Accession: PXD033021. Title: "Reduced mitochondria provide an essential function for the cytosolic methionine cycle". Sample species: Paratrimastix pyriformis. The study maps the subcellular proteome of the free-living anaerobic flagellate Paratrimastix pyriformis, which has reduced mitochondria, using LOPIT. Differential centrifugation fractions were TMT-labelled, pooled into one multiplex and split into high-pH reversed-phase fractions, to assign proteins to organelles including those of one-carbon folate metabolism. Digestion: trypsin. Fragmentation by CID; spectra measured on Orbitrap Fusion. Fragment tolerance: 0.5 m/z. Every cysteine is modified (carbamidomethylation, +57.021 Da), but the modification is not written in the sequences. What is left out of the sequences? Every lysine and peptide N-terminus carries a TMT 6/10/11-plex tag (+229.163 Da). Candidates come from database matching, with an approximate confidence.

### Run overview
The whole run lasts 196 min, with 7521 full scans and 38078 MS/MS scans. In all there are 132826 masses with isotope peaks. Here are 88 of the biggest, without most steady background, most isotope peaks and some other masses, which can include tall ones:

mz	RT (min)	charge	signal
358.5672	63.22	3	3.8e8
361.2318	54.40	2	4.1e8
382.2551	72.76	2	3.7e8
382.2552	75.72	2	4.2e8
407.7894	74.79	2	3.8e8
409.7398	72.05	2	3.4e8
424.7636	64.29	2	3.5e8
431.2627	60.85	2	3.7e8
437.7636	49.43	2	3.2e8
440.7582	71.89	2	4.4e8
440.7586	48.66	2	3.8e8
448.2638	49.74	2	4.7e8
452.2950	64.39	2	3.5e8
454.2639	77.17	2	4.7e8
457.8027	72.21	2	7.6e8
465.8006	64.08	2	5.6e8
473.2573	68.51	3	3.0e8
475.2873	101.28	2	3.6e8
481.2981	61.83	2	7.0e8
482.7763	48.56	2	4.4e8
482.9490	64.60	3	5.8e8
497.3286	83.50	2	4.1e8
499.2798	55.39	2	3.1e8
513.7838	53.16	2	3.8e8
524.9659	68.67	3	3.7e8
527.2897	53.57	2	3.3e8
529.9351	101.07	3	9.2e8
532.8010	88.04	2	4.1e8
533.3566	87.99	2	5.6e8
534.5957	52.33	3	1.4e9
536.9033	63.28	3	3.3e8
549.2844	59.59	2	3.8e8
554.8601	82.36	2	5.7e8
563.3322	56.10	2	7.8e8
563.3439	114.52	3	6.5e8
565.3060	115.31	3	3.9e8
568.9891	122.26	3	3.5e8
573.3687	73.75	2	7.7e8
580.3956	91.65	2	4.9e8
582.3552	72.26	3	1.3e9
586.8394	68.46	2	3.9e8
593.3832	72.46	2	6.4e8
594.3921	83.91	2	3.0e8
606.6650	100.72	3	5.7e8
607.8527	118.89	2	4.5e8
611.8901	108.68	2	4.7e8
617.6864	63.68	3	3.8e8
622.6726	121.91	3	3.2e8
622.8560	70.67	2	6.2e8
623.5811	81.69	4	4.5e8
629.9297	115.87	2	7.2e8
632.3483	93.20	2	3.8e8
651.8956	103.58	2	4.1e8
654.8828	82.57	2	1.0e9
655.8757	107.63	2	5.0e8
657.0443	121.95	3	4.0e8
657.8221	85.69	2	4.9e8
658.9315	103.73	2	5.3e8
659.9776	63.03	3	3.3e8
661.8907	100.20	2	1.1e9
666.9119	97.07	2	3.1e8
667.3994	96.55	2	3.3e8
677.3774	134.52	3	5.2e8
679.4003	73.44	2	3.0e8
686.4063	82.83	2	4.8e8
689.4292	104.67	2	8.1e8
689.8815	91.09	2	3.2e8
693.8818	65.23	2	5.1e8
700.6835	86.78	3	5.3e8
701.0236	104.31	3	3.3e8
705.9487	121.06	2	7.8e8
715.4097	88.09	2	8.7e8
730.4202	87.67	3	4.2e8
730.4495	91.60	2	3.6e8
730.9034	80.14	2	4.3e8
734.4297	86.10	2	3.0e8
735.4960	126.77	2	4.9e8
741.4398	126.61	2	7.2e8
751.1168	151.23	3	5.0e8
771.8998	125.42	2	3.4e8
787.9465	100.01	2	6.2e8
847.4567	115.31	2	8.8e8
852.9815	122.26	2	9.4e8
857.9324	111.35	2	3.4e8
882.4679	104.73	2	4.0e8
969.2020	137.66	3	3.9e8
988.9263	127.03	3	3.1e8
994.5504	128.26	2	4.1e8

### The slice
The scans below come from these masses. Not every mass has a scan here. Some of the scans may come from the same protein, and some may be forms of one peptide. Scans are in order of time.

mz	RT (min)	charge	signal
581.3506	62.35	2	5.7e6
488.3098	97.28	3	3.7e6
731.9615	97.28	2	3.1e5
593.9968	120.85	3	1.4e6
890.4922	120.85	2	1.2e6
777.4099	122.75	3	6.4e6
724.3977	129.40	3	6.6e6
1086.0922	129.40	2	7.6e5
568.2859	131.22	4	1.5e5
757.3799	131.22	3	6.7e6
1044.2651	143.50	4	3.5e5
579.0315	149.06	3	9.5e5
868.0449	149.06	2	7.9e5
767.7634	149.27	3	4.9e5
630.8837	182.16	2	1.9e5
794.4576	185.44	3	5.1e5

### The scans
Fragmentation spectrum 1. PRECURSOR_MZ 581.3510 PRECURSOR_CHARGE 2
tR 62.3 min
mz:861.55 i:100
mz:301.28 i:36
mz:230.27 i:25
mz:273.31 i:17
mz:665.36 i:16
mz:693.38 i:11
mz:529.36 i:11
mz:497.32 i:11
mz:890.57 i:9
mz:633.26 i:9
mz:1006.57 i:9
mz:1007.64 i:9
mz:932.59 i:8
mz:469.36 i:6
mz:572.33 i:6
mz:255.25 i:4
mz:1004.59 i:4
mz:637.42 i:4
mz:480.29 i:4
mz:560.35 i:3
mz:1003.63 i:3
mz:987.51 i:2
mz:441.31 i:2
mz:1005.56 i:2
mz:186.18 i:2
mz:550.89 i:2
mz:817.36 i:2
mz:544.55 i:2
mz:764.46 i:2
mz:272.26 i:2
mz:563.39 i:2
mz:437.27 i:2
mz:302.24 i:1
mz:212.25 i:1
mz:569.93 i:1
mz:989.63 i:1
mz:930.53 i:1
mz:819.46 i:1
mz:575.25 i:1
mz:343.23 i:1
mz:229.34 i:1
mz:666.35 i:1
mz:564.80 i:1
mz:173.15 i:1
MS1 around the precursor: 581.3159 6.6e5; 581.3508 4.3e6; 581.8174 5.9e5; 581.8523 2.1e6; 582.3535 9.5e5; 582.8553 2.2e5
Peptide candidates:
- APAPVPGAPR, probability 99%
Peak annotations:
mz:861.55 i:100 label:y9
mz:301.28 i:36 label:b1
mz:230.27 i:25 label:n/a
mz:273.31 i:17 label:a1
mz:665.36 i:16 label:b5
mz:693.38 i:11 label:y7
mz:529.36 i:11 label:n/a
mz:497.32 i:11 label:y5
mz:890.57 i:9 label:b8
mz:633.26 i:9 label:n/a
mz:1006.57 i:9 label:n/a
mz:1007.64 i:9 label:n/a
mz:932.59 i:8 label:n/a
mz:469.36 i:6 label:b3
mz:572.33 i:6 label:parent-H2O^2
mz:255.25 i:4 label:y2-NH3
mz:1004.59 i:4 label:n/a
mz:637.42 i:4 label:a5
mz:480.29 i:4 label:y5-NH3
mz:560.35 i:3 label:n/a
mz:1003.63 i:3 label:n/a
mz:987.51 i:2 label:b9
mz:441.31 i:2 label:a3
mz:1005.56 i:2 label:n/a
mz:186.18 i:2 label:n/a
mz:550.89 i:2 label:n/a
mz:817.36 i:2 label:n/a
mz:544.55 i:2 label:n/a
mz:764.46 i:2 label:n/a
mz:272.26 i:2 label:n/a
mz:563.39 i:2 label:n/a
mz:437.27 i:2 label:n/a
mz:302.24 i:1 label:n/a
mz:212.25 i:1 label:n/a
mz:569.93 i:1 label:n/a
mz:989.63 i:1 label:n/a
mz:930.53 i:1 label:n/a
mz:819.46 i:1 label:n/a
mz:575.25 i:1 label:n/a
mz:343.23 i:1 label:y3
mz:229.34 i:1 label:n/a
mz:666.35 i:1 label:b5 M+1
mz:564.80 i:1 label:n/a
mz:173.15 i:1 label:n/a

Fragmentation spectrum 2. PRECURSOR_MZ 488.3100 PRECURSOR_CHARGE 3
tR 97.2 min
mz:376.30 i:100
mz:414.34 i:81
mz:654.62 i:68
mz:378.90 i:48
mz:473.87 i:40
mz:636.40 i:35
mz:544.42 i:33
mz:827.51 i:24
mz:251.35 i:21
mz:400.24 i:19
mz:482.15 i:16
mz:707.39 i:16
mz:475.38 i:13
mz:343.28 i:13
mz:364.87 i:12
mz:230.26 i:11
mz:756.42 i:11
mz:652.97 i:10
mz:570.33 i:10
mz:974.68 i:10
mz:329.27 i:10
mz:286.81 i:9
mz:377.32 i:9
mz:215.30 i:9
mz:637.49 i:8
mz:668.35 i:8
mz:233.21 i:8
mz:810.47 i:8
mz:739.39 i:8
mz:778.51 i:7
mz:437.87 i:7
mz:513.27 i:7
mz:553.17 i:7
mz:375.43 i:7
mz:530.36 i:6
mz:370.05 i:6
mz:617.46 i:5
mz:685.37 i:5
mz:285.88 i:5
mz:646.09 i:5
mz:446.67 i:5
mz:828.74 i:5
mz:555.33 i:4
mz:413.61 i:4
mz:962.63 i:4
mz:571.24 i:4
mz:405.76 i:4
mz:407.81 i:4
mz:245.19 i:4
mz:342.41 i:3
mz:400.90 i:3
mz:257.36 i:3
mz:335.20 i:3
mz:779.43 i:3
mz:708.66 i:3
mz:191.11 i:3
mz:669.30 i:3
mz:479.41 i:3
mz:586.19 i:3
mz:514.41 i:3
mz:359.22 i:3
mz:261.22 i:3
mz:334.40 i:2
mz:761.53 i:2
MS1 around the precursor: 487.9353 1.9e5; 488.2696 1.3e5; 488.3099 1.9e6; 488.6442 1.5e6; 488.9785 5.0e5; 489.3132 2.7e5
Peptide candidates:
- RDALAAFIK, probability 99%
Peak annotations:
mz:376.30 i:100 label:y1
mz:414.34 i:81 label:b6^2
mz:654.62 i:68 label:n/a
mz:378.90 i:48 label:b5^2
mz:473.87 i:40 label:n/a
mz:636.40 i:35 label:y3
mz:544.42 i:33 label:b8^2 or a3
mz:827.51 i:24 label:b6
mz:251.35 i:21 label:b2^2
mz:400.24 i:19 label:n/a
mz:482.15 i:16 label:y7^2
mz:707.39 i:16 label:y4
mz:475.38 i:13 label:n/a
mz:343.28 i:13 label:b4^2
mz:364.87 i:12 label:n/a
mz:230.26 i:11 label:n/a
mz:756.42 i:11 label:b5
mz:652.97 i:10 label:n/a
mz:570.33 i:10 label:n/a
mz:974.68 i:10 label:b7
mz:329.27 i:10 label:n/a
mz:286.81 i:9 label:b3^2
mz:377.32 i:9 label:y1 M+1
mz:215.30 i:9 label:n/a
mz:637.49 i:8 label:y3 M+1
mz:668.35 i:8 label:b4-NH3
mz:233.21 i:8 label:n/a
mz:810.47 i:8 label:b6-NH3
mz:739.39 i:8 label:b5-NH3
mz:778.51 i:7 label:y5
mz:437.87 i:7 label:n/a
mz:513.27 i:7 label:n/a
mz:553.17 i:7 label:n/a
mz:375.43 i:7 label:n/a
mz:530.36 i:6 label:n/a
mz:370.05 i:6 label:n/a
mz:617.46 i:5 label:n/a
mz:685.37 i:5 label:b4
mz:285.88 i:5 label:n/a
mz:646.09 i:5 label:n/a
mz:446.67 i:5 label:n/a
mz:828.74 i:5 label:n/a
mz:555.33 i:4 label:b3-NH3
mz:413.61 i:4 label:n/a
mz:962.63 i:4 label:y7
mz:571.24 i:4 label:n/a
mz:405.76 i:4 label:n/a
mz:407.81 i:4 label:n/a
mz:245.19 i:4 label:y2^2
mz:342.41 i:3 label:n/a
mz:400.90 i:3 label:n/a
mz:257.36 i:3 label:n/a
mz:335.20 i:3 label:n/a
mz:779.43 i:3 label:y5 M+1
mz:708.66 i:3 label:n/a
mz:191.11 i:3 label:n/a
mz:669.30 i:3 label:b4-NH3 M+1
mz:479.41 i:3 label:n/a
mz:586.19 i:3 label:n/a
mz:514.41 i:3 label:n/a
mz:359.22 i:3 label:y1-NH3
mz:261.22 i:3 label:n/a
mz:334.40 i:2 label:n/a
mz:761.53 i:2 label:n/a

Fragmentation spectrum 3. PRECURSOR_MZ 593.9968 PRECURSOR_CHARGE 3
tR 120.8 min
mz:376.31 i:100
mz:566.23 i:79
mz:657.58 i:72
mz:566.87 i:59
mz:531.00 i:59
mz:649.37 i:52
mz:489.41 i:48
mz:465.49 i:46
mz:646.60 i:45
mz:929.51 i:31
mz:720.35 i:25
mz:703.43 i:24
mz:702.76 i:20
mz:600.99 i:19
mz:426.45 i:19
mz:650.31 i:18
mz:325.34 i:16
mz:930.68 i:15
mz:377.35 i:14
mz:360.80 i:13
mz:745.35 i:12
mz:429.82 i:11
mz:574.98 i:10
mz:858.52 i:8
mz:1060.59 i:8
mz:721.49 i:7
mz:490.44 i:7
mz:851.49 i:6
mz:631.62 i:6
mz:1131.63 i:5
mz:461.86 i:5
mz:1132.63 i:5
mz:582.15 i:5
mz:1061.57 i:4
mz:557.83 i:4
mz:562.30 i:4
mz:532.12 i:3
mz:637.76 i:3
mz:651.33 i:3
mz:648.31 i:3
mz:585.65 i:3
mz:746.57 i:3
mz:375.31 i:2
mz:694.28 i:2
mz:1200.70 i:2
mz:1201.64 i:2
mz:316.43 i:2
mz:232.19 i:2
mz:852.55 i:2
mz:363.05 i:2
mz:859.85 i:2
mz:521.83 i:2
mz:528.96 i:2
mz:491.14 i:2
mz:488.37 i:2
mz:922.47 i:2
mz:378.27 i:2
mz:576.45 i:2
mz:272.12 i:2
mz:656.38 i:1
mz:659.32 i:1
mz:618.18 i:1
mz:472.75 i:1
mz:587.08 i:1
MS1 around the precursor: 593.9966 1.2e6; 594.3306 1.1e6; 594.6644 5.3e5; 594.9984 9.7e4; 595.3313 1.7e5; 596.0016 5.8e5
Peptide candidates:
- AIDTDLAMACLK, probability 99%
Peak annotations:
mz:376.31 i:100 label:y1
mz:566.23 i:79 label:b9^2
mz:657.58 i:72 label:n/a
mz:566.87 i:59 label:n/a
mz:531.00 i:59 label:b8^2
mz:649.37 i:52 label:y3
mz:489.41 i:48 label:y2
mz:465.49 i:46 label:b7^2
mz:646.60 i:45 label:b10^2
mz:929.51 i:31 label:b7
mz:720.35 i:25 label:y4
mz:703.43 i:24 label:n/a
mz:702.76 i:20 label:b11^2
mz:600.99 i:19 label:n/a
mz:426.45 i:19 label:y5^2
mz:650.31 i:18 label:y3 M+1
mz:325.34 i:16 label:y3^2
mz:930.68 i:15 label:b7 M+1
mz:377.35 i:14 label:y1 M+1
mz:360.80 i:13 label:y4^2
mz:745.35 i:12 label:b5
mz:429.82 i:11 label:b6^2
mz:574.98 i:10 label:n/a
mz:858.52 i:8 label:b6
mz:1060.59 i:8 label:b8
mz:721.49 i:7 label:y4 M+1
mz:490.44 i:7 label:y2 M+1
mz:851.49 i:6 label:y5
mz:631.62 i:6 label:n/a
mz:1131.63 i:5 label:b9
mz:461.86 i:5 label:y6^2
mz:1132.63 i:5 label:n/a
mz:582.15 i:5 label:n/a
mz:1061.57 i:4 label:b8 M+1
mz:557.83 i:4 label:n/a
mz:562.30 i:4 label:n/a
mz:532.12 i:3 label:n/a
mz:637.76 i:3 label:n/a
mz:651.33 i:3 label:n/a
mz:648.31 i:3 label:n/a
mz:585.65 i:3 label:n/a
mz:746.57 i:3 label:n/a
mz:375.31 i:2 label:n/a
mz:694.28 i:2 label:n/a
mz:1200.70 i:2 label:n/a
mz:1201.64 i:2 label:n/a
mz:316.43 i:2 label:n/a
mz:232.19 i:2 label:n/a
mz:852.55 i:2 label:y5 M+1
mz:363.05 i:2 label:n/a
mz:859.85 i:2 label:n/a
mz:521.83 i:2 label:n/a
mz:528.96 i:2 label:n/a
mz:491.14 i:2 label:n/a
mz:488.37 i:2 label:n/a
mz:922.47 i:2 label:y6
mz:378.27 i:2 label:n/a
mz:576.45 i:2 label:n/a
mz:272.12 i:2 label:n/a
mz:656.38 i:1 label:n/a
mz:659.32 i:1 label:n/a
mz:618.18 i:1 label:n/a
mz:472.75 i:1 label:n/a
mz:587.08 i:1 label:n/a

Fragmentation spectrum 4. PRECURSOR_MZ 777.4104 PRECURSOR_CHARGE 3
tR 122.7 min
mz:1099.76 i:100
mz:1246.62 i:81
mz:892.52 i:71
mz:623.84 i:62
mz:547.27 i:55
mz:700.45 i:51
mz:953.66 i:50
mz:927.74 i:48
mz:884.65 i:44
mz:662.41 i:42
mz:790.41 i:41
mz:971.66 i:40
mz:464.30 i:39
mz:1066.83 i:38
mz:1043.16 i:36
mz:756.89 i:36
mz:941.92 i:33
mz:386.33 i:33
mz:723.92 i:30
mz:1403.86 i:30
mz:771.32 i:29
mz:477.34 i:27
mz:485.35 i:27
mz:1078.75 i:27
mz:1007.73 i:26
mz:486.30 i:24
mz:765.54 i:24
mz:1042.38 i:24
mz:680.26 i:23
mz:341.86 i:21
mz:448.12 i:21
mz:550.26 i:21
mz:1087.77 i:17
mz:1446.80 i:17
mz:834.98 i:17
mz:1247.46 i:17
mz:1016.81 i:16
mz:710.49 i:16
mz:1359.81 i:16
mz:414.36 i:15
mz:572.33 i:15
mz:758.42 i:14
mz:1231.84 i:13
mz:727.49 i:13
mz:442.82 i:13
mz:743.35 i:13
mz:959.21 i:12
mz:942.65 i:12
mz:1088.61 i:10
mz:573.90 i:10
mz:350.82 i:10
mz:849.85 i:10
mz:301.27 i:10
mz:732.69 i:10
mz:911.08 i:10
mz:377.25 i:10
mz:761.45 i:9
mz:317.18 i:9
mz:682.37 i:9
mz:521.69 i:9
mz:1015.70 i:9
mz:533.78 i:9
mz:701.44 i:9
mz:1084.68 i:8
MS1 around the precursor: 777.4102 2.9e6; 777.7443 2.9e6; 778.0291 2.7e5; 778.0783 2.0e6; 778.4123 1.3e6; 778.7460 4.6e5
Peptide candidates:
- AIASQALSIFGDHQDVMAAR, probability 99%
Peak annotations:
mz:1099.76 i:100 label:n/a
mz:1246.62 i:81 label:y11
mz:892.52 i:71 label:b15^2
mz:623.84 i:62 label:y11^2
mz:547.27 i:55 label:y5
mz:700.45 i:51 label:b5
mz:953.66 i:50 label:b8-H2O
mz:927.74 i:48 label:n/a
mz:884.65 i:44 label:b7
mz:662.41 i:42 label:y6
mz:790.41 i:41 label:y7
mz:971.66 i:40 label:b8
mz:464.30 i:39 label:y8^2
mz:1066.83 i:38 label:n/a
mz:1043.16 i:36 label:b18^2
mz:756.89 i:36 label:n/a
mz:941.92 i:33 label:b16^2
mz:386.33 i:33 label:a2
mz:723.92 i:30 label:y13^2
mz:1403.86 i:30 label:b12
mz:771.32 i:29 label:n/a
mz:477.34 i:27 label:n/a
mz:485.35 i:27 label:b3
mz:1078.75 i:27 label:b19^2
mz:1007.73 i:26 label:b17^2
mz:486.30 i:24 label:n/a
mz:765.54 i:24 label:n/a
mz:1042.38 i:24 label:n/a
mz:680.26 i:23 label:y12^2
mz:341.86 i:21 label:n/a
mz:448.12 i:21 label:n/a
mz:550.26 i:21 label:y10^2
mz:1087.77 i:17 label:n/a
mz:1446.80 i:17 label:y13
mz:834.98 i:17 label:b14^2
mz:1247.46 i:17 label:y11 M+1
mz:1016.81 i:16 label:n/a
mz:710.49 i:16 label:n/a
mz:1359.81 i:16 label:y12
mz:414.36 i:15 label:b2
mz:572.33 i:15 label:b4
mz:758.42 i:14 label:n/a
mz:1231.84 i:13 label:b10
mz:727.49 i:13 label:n/a
mz:442.82 i:13 label:n/a
mz:743.35 i:13 label:n/a
mz:959.21 i:12 label:y18^2
mz:942.65 i:12 label:n/a
mz:1088.61 i:10 label:n/a
mz:573.90 i:10 label:n/a
mz:350.82 i:10 label:b5^2
mz:849.85 i:10 label:n/a
mz:301.27 i:10 label:b1
mz:732.69 i:10 label:n/a
mz:911.08 i:10 label:n/a
mz:377.25 i:10 label:n/a
mz:761.45 i:9 label:n/a
mz:317.18 i:9 label:y3
mz:682.37 i:9 label:n/a
mz:521.69 i:9 label:n/a
mz:1015.70 i:9 label:y19^2
mz:533.78 i:9 label:n/a
mz:701.44 i:9 label:b5 M+1
mz:1084.68 i:8 label:b9

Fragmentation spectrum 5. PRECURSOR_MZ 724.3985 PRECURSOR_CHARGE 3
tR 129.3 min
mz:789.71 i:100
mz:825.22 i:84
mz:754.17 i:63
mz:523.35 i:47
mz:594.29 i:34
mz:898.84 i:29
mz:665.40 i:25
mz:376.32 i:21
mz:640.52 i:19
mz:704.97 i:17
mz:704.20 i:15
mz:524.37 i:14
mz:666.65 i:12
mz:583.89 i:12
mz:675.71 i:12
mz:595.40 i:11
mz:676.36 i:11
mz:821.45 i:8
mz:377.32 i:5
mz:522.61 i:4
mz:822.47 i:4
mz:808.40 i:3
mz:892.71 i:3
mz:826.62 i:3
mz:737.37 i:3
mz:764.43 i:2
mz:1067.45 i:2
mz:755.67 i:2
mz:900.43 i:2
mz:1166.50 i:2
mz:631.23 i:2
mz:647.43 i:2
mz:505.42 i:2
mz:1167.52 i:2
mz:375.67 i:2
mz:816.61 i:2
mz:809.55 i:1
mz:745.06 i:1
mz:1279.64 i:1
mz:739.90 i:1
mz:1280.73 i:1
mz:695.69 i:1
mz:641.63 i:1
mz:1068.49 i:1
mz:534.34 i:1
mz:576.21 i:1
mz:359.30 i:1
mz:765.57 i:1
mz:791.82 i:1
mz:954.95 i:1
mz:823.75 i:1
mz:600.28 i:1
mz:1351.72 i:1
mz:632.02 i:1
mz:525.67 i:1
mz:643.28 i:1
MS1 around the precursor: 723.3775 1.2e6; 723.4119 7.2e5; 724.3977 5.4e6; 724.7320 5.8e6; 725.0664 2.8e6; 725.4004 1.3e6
Peptide candidates:
- EYGSAAGSDVLAGVAAFK, probability 99%
Peak annotations:
mz:789.71 i:100 label:b15^2
mz:825.22 i:84 label:b16^2 or y16^2
mz:754.17 i:63 label:b14^2
mz:523.35 i:47 label:y2
mz:594.29 i:34 label:y3
mz:898.84 i:29 label:b17^2
mz:665.40 i:25 label:y4
mz:376.32 i:21 label:y1
mz:640.52 i:19 label:b11^2
mz:704.97 i:17 label:n/a
mz:704.20 i:15 label:b13^2
mz:524.37 i:14 label:y2 M+1
mz:666.65 i:12 label:n/a
mz:583.89 i:12 label:b10^2
mz:675.71 i:12 label:b12^2
mz:595.40 i:11 label:y3 M+1
mz:676.36 i:11 label:n/a
mz:821.45 i:8 label:y6
mz:377.32 i:5 label:y1 M+1
mz:522.61 i:4 label:n/a
mz:822.47 i:4 label:y6 M+1
mz:808.40 i:3 label:b6
mz:892.71 i:3 label:y7
mz:826.62 i:3 label:n/a
mz:737.37 i:3 label:b5
mz:764.43 i:2 label:y5
mz:1067.45 i:2 label:b9
mz:755.67 i:2 label:n/a
mz:900.43 i:2 label:n/a
mz:1166.50 i:2 label:n/a
mz:631.23 i:2 label:n/a
mz:647.43 i:2 label:n/a
mz:505.42 i:2 label:n/a
mz:1167.52 i:2 label:n/a
mz:375.67 i:2 label:n/a
mz:816.61 i:2 label:n/a
mz:809.55 i:1 label:b6 M+1
mz:745.06 i:1 label:n/a
mz:1279.64 i:1 label:b11
mz:739.90 i:1 label:n/a
mz:1280.73 i:1 label:b11 M+1
mz:695.69 i:1 label:n/a
mz:641.63 i:1 label:n/a
mz:1068.49 i:1 label:b9 M+1
mz:534.34 i:1 label:n/a
mz:576.21 i:1 label:n/a
mz:359.30 i:1 label:n/a
mz:765.57 i:1 label:y5 M+1
mz:791.82 i:1 label:n/a
mz:954.95 i:1 label:n/a
mz:823.75 i:1 label:n/a
mz:600.28 i:1 label:n/a
mz:1351.72 i:1 label:n/a
mz:632.02 i:1 label:n/a
mz:525.67 i:1 label:n/a
mz:643.28 i:1 label:n/a

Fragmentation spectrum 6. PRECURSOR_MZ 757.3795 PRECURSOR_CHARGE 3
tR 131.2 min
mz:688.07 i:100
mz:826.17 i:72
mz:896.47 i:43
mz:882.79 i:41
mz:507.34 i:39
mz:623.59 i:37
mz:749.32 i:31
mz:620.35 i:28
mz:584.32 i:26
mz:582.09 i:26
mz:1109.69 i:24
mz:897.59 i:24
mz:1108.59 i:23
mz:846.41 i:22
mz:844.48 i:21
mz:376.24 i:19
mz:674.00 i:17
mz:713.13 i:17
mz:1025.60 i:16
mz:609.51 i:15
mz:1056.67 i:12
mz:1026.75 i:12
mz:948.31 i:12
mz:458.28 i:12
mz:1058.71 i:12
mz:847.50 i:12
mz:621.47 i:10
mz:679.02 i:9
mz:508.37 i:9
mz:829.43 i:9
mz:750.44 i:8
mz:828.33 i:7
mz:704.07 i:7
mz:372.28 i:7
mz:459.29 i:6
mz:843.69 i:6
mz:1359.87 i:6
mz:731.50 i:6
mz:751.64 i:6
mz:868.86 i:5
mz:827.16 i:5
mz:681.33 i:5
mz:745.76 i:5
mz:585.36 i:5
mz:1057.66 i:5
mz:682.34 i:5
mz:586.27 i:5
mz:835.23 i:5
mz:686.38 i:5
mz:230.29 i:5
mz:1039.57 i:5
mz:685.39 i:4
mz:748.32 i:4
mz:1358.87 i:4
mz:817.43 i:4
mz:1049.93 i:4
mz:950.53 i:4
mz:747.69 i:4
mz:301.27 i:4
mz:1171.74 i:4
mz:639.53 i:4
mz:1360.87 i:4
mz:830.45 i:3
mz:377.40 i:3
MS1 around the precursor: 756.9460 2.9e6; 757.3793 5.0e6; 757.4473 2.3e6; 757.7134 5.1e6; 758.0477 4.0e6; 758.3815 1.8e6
Peptide candidates:
- AAPDFDFDHEFEIMK, probability 99%
Peak annotations:
mz:688.07 i:100 label:b10^2
mz:826.17 i:72 label:b12^2
mz:896.47 i:43 label:y5
mz:882.79 i:41 label:b13^2
mz:507.34 i:39 label:y2
mz:623.59 i:37 label:b9^2
mz:749.32 i:31 label:y4
mz:620.35 i:28 label:y3
mz:584.32 i:26 label:b4
mz:582.09 i:26 label:y7^2
mz:1109.69 i:24 label:n/a
mz:897.59 i:24 label:y5 M+1
mz:1108.59 i:23 label:b8
mz:846.41 i:22 label:b6
mz:844.48 i:21 label:n/a
mz:376.24 i:19 label:y1
mz:674.00 i:17 label:n/a
mz:713.13 i:17 label:y9^2
mz:1025.60 i:16 label:y6
mz:609.51 i:15 label:n/a
mz:1056.67 i:12 label:n/a
mz:1026.75 i:12 label:y6 M+1
mz:948.31 i:12 label:b14^2
mz:458.28 i:12 label:n/a
mz:1058.71 i:12 label:n/a
mz:847.50 i:12 label:b6 M+1
mz:621.47 i:10 label:y3 M+1
mz:679.02 i:9 label:b10-H2O^2
mz:508.37 i:9 label:y2 M+1
mz:829.43 i:9 label:b6-NH3
mz:750.44 i:8 label:y4 M+1
mz:828.33 i:7 label:b6-H2O
mz:704.07 i:7 label:n/a
mz:372.28 i:7 label:b2
mz:459.29 i:6 label:n/a
mz:843.69 i:6 label:n/a
mz:1359.87 i:6 label:n/a
mz:731.50 i:6 label:n/a
mz:751.64 i:6 label:n/a
mz:868.86 i:5 label:n/a
mz:827.16 i:5 label:n/a
mz:681.33 i:5 label:n/a
mz:745.76 i:5 label:n/a
mz:585.36 i:5 label:b4 M+1
mz:1057.66 i:5 label:n/a
mz:682.34 i:5 label:n/a
mz:586.27 i:5 label:n/a
mz:835.23 i:5 label:n/a
mz:686.38 i:5 label:n/a
mz:230.29 i:5 label:n/a
mz:1039.57 i:5 label:n/a
mz:685.39 i:4 label:n/a
mz:748.32 i:4 label:n/a
mz:1358.87 i:4 label:n/a
mz:817.43 i:4 label:n/a
mz:1049.93 i:4 label:n/a
mz:950.53 i:4 label:n/a
mz:747.69 i:4 label:n/a
mz:301.27 i:4 label:b1
mz:1171.74 i:4 label:n/a
mz:639.53 i:4 label:y8^2
mz:1360.87 i:4 label:n/a
mz:830.45 i:3 label:b6-NH3 M+1
mz:377.40 i:3 label:y1 M+1

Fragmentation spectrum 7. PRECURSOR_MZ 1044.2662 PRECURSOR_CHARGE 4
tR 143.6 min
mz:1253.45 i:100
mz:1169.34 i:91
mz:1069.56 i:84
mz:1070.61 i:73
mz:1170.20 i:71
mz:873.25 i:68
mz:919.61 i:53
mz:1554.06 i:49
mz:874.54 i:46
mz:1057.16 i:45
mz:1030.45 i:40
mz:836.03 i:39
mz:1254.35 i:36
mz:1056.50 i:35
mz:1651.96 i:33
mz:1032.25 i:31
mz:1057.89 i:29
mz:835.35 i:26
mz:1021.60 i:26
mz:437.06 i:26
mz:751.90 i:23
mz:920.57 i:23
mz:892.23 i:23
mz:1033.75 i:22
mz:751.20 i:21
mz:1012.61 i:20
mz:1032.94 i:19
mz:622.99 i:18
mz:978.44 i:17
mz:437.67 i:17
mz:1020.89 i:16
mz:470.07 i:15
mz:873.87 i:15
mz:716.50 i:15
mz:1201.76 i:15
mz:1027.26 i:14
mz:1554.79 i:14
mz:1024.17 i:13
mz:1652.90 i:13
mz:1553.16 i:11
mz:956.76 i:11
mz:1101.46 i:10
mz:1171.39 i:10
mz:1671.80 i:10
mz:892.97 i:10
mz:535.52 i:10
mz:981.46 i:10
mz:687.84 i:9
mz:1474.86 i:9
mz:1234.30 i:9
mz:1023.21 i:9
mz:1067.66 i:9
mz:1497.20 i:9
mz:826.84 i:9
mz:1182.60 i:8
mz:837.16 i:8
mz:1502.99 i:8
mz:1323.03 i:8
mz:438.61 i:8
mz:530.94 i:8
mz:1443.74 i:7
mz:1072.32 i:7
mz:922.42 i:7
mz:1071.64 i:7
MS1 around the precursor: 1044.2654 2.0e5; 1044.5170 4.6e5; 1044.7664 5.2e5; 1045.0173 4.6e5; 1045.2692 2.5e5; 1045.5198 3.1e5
Peptide candidates:
- FIMGHGMGLAEGAPAIEEAPQPAPCETLPVPNWEATR, probability 90%
Peak annotations:
mz:1253.45 i:100 label:y22^2 or b23^2
mz:1169.34 i:91 label:b21^2
mz:1069.56 i:84 label:y9
mz:1070.61 i:73 label:n/a
mz:1170.20 i:71 label:n/a
mz:873.25 i:68 label:y7
mz:919.61 i:53 label:y16^2
mz:1554.06 i:49 label:n/a
mz:874.54 i:46 label:n/a
mz:1057.16 i:45 label:n/a
mz:1030.45 i:40 label:n/a
mz:836.03 i:39 label:n/a
mz:1254.35 i:36 label:n/a
mz:1056.50 i:35 label:b19^2
mz:1651.96 i:33 label:y31^2
mz:1032.25 i:31 label:y18^2
mz:1057.89 i:29 label:n/a
mz:835.35 i:26 label:b15^2 or y14^2
mz:1021.60 i:26 label:n/a
mz:437.06 i:26 label:b6^2 or y7^2
mz:751.90 i:23 label:n/a
mz:920.57 i:23 label:n/a
mz:892.23 i:23 label:b16^2
mz:1033.75 i:22 label:n/a
mz:751.20 i:21 label:n/a
mz:1012.61 i:20 label:n/a
mz:1032.94 i:19 label:n/a
mz:622.99 i:18 label:b10^2
mz:978.44 i:17 label:n/a
mz:437.67 i:17 label:n/a
mz:1020.89 i:16 label:b18^2
mz:470.07 i:15 label:n/a
mz:873.87 i:15 label:n/a
mz:716.50 i:15 label:n/a
mz:1201.76 i:15 label:n/a
mz:1027.26 i:14 label:n/a
mz:1554.79 i:14 label:y13-H2O
mz:1024.17 i:13 label:n/a
mz:1652.90 i:13 label:n/a
mz:1553.16 i:11 label:b28^2
mz:956.76 i:11 label:b17^2
mz:1101.46 i:10 label:n/a
mz:1171.39 i:10 label:n/a
mz:1671.80 i:10 label:n/a
mz:892.97 i:10 label:n/a
mz:535.52 i:10 label:y9^2
mz:981.46 i:10 label:n/a
mz:687.84 i:9 label:b11^2
mz:1474.86 i:9 label:n/a
mz:1234.30 i:9 label:n/a
mz:1023.21 i:9 label:y18-H2O^2
mz:1067.66 i:9 label:y19^2
mz:1497.20 i:9 label:b27^2
mz:826.84 i:9 label:n/a
mz:1182.60 i:8 label:y10
mz:837.16 i:8 label:n/a
mz:1502.99 i:8 label:n/a
mz:1323.03 i:8 label:n/a
mz:438.61 i:8 label:n/a
mz:530.94 i:8 label:b8^2
mz:1443.74 i:7 label:n/a
mz:1072.32 i:7 label:n/a
mz:922.42 i:7 label:n/a
mz:1071.64 i:7 label:n/a

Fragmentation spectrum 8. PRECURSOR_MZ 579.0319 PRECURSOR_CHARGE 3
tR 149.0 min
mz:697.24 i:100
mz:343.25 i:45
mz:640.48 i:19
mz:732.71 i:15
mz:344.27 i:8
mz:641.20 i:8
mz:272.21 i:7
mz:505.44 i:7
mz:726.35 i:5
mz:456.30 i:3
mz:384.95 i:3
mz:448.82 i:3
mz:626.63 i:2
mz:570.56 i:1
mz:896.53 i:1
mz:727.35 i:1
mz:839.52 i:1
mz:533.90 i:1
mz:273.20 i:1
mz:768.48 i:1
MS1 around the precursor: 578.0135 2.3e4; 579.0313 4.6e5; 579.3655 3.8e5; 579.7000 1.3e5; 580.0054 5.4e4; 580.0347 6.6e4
Peptide candidates:
- VLLAAAQLGNVLAPR, probability 99%
Peak annotations:
mz:697.24 i:100 label:b12^2
mz:343.25 i:45 label:y3
mz:640.48 i:19 label:b11^2
mz:732.71 i:15 label:b13^2
mz:344.27 i:8 label:n/a
mz:641.20 i:8 label:n/a
mz:272.21 i:7 label:y2
mz:505.44 i:7 label:b8^2
mz:726.35 i:5 label:y7
mz:456.30 i:3 label:y4
mz:384.95 i:3 label:b6^2
mz:448.82 i:3 label:b7^2
mz:626.63 i:2 label:n/a
mz:570.56 i:1 label:n/a
mz:896.53 i:1 label:b7
mz:727.35 i:1 label:y7 M+1
mz:839.52 i:1 label:y8
mz:533.90 i:1 label:n/a
mz:273.20 i:1 label:n/a
mz:768.48 i:1 label:b6

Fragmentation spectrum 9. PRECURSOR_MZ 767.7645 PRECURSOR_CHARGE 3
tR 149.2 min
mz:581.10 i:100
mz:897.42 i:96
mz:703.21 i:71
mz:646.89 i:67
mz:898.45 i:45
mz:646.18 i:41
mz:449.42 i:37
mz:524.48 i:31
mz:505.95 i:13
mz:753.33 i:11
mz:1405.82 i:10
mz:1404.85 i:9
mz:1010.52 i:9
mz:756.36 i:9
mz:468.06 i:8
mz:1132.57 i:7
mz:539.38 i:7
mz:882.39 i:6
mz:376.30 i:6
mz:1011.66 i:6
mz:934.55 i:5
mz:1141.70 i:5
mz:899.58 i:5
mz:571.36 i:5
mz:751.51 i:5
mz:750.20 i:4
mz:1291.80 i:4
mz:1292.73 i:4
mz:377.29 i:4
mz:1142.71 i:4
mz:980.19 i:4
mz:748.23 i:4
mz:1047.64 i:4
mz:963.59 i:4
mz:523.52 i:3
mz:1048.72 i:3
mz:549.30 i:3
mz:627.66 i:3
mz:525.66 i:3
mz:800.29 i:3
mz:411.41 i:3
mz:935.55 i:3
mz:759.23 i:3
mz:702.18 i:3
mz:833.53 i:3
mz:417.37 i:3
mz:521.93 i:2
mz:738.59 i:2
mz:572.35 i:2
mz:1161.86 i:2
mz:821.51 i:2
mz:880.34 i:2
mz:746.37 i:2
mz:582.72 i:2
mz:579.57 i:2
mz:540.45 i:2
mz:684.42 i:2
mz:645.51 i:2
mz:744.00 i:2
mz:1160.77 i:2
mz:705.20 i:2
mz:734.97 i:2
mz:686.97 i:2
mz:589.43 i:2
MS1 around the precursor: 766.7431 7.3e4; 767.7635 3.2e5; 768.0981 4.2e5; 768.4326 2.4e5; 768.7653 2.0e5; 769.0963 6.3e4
Peptide candidates:
- FTASQGLLLMIPNM[+15.9949]YK, probability 99%
Peak annotations:
mz:581.10 i:100 label:b9^2
mz:897.42 i:96 label:y5
mz:703.21 i:71 label:b11^2
mz:646.89 i:67 label:n/a
mz:898.45 i:45 label:y5 M+1
mz:646.18 i:41 label:b10^2
mz:449.42 i:37 label:y5^2
mz:524.48 i:31 label:b8^2
mz:505.95 i:13 label:y6^2
mz:753.33 i:11 label:n/a
mz:1405.82 i:10 label:n/a
mz:1404.85 i:9 label:b11
mz:1010.52 i:9 label:y6
mz:756.36 i:9 label:n/a
mz:468.06 i:8 label:n/a
mz:1132.57 i:7 label:n/a
mz:539.38 i:7 label:y2
mz:882.39 i:6 label:n/a
mz:376.30 i:6 label:y1
mz:1011.66 i:6 label:y6 M+1
mz:934.55 i:5 label:b7
mz:1141.70 i:5 label:y7
mz:899.58 i:5 label:n/a
mz:571.36 i:5 label:y7^2
mz:751.51 i:5 label:b12^2
mz:750.20 i:4 label:n/a
mz:1291.80 i:4 label:b10
mz:1292.73 i:4 label:b10 M+1
mz:377.29 i:4 label:n/a
mz:1142.71 i:4 label:n/a
mz:980.19 i:4 label:n/a
mz:748.23 i:4 label:n/a
mz:1047.64 i:4 label:b8
mz:963.59 i:4 label:n/a
mz:523.52 i:3 label:n/a
mz:1048.72 i:3 label:b8 M+1
mz:549.30 i:3 label:b3
mz:627.66 i:3 label:n/a
mz:525.66 i:3 label:n/a
mz:800.29 i:3 label:n/a
mz:411.41 i:3 label:n/a
mz:935.55 i:3 label:b7 M+1
mz:759.23 i:3 label:n/a
mz:702.18 i:3 label:n/a
mz:833.53 i:3 label:y12^2
mz:417.37 i:3 label:n/a
mz:521.93 i:2 label:n/a
mz:738.59 i:2 label:n/a
mz:572.35 i:2 label:n/a
mz:1161.86 i:2 label:n/a
mz:821.51 i:2 label:b6
mz:880.34 i:2 label:n/a
mz:746.37 i:2 label:b5-H2O
mz:582.72 i:2 label:n/a
mz:579.57 i:2 label:n/a
mz:540.45 i:2 label:y2 M+1
mz:684.42 i:2 label:n/a
mz:645.51 i:2 label:n/a
mz:744.00 i:2 label:n/a
mz:1160.77 i:2 label:b9
mz:705.20 i:2 label:n/a
mz:734.97 i:2 label:n/a
mz:686.97 i:2 label:n/a
mz:589.43 i:2 label:n/a

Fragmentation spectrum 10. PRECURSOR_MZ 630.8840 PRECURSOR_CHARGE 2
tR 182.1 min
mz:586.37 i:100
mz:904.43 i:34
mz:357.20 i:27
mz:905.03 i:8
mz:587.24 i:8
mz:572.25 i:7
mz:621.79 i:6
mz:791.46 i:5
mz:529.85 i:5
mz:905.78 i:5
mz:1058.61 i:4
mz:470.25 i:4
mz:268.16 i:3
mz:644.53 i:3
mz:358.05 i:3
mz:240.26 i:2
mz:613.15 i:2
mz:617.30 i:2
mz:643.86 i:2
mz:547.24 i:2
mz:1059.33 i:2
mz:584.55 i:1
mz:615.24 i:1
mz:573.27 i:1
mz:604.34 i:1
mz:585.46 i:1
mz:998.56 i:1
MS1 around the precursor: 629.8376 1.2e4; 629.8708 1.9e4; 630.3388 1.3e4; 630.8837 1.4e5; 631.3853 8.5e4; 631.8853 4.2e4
Peptide candidates:
- AMLVFLPGIA, probability 90%
Peak annotations:
mz:586.37 i:100 label:n/a
mz:904.43 i:34 label:b6
mz:357.20 i:27 label:y4
mz:905.03 i:8 label:n/a
mz:587.24 i:8 label:n/a
mz:572.25 i:7 label:n/a
mz:621.79 i:6 label:parent-H2O^2
mz:791.46 i:5 label:b5
mz:529.85 i:5 label:n/a
mz:905.78 i:5 label:n/a
mz:1058.61 i:4 label:b8
mz:470.25 i:4 label:y5
mz:268.16 i:3 label:n/a
mz:644.53 i:3 label:b4
mz:358.05 i:3 label:y4 M+1
mz:240.26 i:2 label:n/a
mz:613.15 i:2 label:n/a
mz:617.30 i:2 label:y6
mz:643.86 i:2 label:n/a
mz:547.24 i:2 label:n/a
mz:1059.33 i:2 label:n/a
mz:584.55 i:1 label:n/a
mz:615.24 i:1 label:n/a
mz:573.27 i:1 label:n/a
mz:604.34 i:1 label:n/a
mz:585.46 i:1 label:n/a
mz:998.56 i:1 label:n/a

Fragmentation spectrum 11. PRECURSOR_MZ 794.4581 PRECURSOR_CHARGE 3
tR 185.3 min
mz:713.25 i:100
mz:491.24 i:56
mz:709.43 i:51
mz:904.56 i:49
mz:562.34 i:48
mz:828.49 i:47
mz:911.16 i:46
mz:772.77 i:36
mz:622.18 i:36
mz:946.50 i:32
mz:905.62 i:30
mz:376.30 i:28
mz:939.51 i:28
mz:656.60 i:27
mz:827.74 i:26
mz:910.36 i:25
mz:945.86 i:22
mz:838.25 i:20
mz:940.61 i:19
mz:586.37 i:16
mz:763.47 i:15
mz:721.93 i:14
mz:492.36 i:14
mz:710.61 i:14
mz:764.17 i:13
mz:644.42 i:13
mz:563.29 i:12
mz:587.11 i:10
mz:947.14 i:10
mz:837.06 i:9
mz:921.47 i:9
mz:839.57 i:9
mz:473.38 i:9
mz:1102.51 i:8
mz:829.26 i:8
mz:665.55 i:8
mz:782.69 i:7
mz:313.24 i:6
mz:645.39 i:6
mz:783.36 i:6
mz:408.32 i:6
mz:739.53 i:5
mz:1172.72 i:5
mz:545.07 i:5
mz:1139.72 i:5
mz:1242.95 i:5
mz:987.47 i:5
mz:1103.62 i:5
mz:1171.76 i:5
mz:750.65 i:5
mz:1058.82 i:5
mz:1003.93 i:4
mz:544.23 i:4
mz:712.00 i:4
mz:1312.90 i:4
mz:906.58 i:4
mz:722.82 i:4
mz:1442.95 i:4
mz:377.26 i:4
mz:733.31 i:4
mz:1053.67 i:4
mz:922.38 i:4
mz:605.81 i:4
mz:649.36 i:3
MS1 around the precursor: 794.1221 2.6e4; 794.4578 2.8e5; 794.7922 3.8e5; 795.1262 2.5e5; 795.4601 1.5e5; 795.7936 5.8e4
Peptide candidates:
- AMLVFLPGIASITEFADK, probability 99%
Peak annotations:
mz:713.25 i:100 label:b12-H2O^2
mz:491.24 i:56 label:y2
mz:709.43 i:51 label:y4
mz:904.56 i:49 label:b6
mz:562.34 i:48 label:y3
mz:828.49 i:47 label:n/a
mz:911.16 i:46 label:n/a
mz:772.77 i:36 label:b13^2
mz:622.18 i:36 label:b10^2
mz:946.50 i:32 label:b16^2
mz:905.62 i:30 label:b6 M+1
mz:376.30 i:28 label:y1
mz:939.51 i:28 label:y6
mz:656.60 i:27 label:b11-H2O^2
mz:827.74 i:26 label:n/a
mz:910.36 i:25 label:n/a
mz:945.86 i:22 label:n/a
mz:838.25 i:20 label:n/a
mz:940.61 i:19 label:y6 M+1
mz:586.37 i:16 label:b9^2
mz:763.47 i:15 label:a5 or b13-H2O^2
mz:721.93 i:14 label:b12^2
mz:492.36 i:14 label:y2 M+1
mz:710.61 i:14 label:y4 M+1
mz:764.17 i:13 label:n/a
mz:644.42 i:13 label:b4
mz:563.29 i:12 label:y3 M+1
mz:587.11 i:10 label:n/a
mz:947.14 i:10 label:n/a
mz:837.06 i:9 label:b14^2
mz:921.47 i:9 label:y6-H2O
mz:839.57 i:9 label:n/a
mz:473.38 i:9 label:y2-H2O
mz:1102.51 i:8 label:n/a
mz:829.26 i:8 label:n/a
mz:665.55 i:8 label:b11^2
mz:782.69 i:7 label:n/a
mz:313.24 i:6 label:n/a
mz:645.39 i:6 label:b4 M+1
mz:783.36 i:6 label:n/a
mz:408.32 i:6 label:n/a
mz:739.53 i:5 label:y12^2
mz:1172.72 i:5 label:n/a
mz:545.07 i:5 label:n/a
mz:1139.72 i:5 label:y8
mz:1242.95 i:5 label:n/a
mz:987.47 i:5 label:n/a
mz:1103.62 i:5 label:n/a
mz:1171.76 i:5 label:b9
mz:750.65 i:5 label:n/a
mz:1058.82 i:5 label:n/a
mz:1003.93 i:4 label:n/a
mz:544.23 i:4 label:n/a
mz:712.00 i:4 label:n/a
mz:1312.90 i:4 label:n/a
mz:906.58 i:4 label:n/a
mz:722.82 i:4 label:n/a
mz:1442.95 i:4 label:b12
mz:377.26 i:4 label:y1 M+1
mz:733.31 i:4 label:n/a
mz:1053.67 i:4 label:n/a
mz:922.38 i:4 label:y6-H2O M+1
mz:605.81 i:4 label:y9^2
mz:649.36 i:3 label:n/a

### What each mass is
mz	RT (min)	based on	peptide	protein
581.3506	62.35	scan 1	APAPVPGAPR	ATP-dependent RNA helicase TDRD9 (A0ABQ8U524)
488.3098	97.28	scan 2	RDALAAFIK	ATP-dependent RNA helicase TDRD9 (A0ABQ8U524)
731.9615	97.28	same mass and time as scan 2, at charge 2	RDALAAFIK	ATP-dependent RNA helicase TDRD9 (A0ABQ8U524)
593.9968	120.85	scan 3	AIDTDLAMACLK	ATP-dependent RNA helicase TDRD9 (A0ABQ8U524)
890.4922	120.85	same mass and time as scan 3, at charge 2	AIDTDLAMACLK	ATP-dependent RNA helicase TDRD9 (A0ABQ8U524)
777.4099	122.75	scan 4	AIASQALSIFGDHQDVMAAR	Pyruvate:ferredoxin oxidoreductase (A0ABQ8UHW7)
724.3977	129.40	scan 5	EYGSAAGSDVLAGVAAFK	ATP-dependent RNA helicase TDRD9 (A0ABQ8U524)
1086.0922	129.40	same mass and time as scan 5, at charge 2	EYGSAAGSDVLAGVAAFK	ATP-dependent RNA helicase TDRD9 (A0ABQ8U524)
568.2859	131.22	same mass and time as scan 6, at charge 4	AAPDFDFDHEFEIMK	ATP-dependent RNA helicase TDRD9 (A0ABQ8U524)
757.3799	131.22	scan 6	AAPDFDFDHEFEIMK	ATP-dependent RNA helicase TDRD9 (A0ABQ8U524)
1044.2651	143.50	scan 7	FIMGHGMGLAEGAPAIEEAPQPAPCETLPVPNWEATR	ATP-dependent RNA helicase TDRD9 (A0ABQ8U524)
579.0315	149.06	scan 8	VLLAAAQLGNVLAPR	ATP-dependent RNA helicase TDRD9 (A0ABQ8U524)
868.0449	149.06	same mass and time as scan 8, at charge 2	VLLAAAQLGNVLAPR	ATP-dependent RNA helicase TDRD9 (A0ABQ8U524)
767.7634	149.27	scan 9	FTASQGLLLMIPNM[+15.9949]YK	Pyruvate:ferredoxin oxidoreductase (A0ABQ8UHW7)
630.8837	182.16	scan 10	AMLVFLPGIA	ATP-dependent RNA helicase TDRD9 (A0ABQ8U524)
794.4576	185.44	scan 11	AMLVFLPGIASITEFADK	ATP-dependent RNA helicase TDRD9 (A0ABQ8U524)

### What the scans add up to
- Scans 1, 2, 3, 5, 6, 7, 8, 10 and 11: 9 peptides of ATP-dependent RNA helicase TDRD9 (PAPYR_10848, A0ABQ8U524). These scans cover residues 275-286, 372-380, 391-408, 716-733, 740-754, 910-924, 998-1007 and 1246-1282 of its 1284 residues.
- Scans 4 and 9: 2 peptides of Pyruvate:ferredoxin oxidoreductase (PAPYR_5359, A0ABQ8UHW7). These scans cover residues 83-98 and 114-133 of its 1200 residues.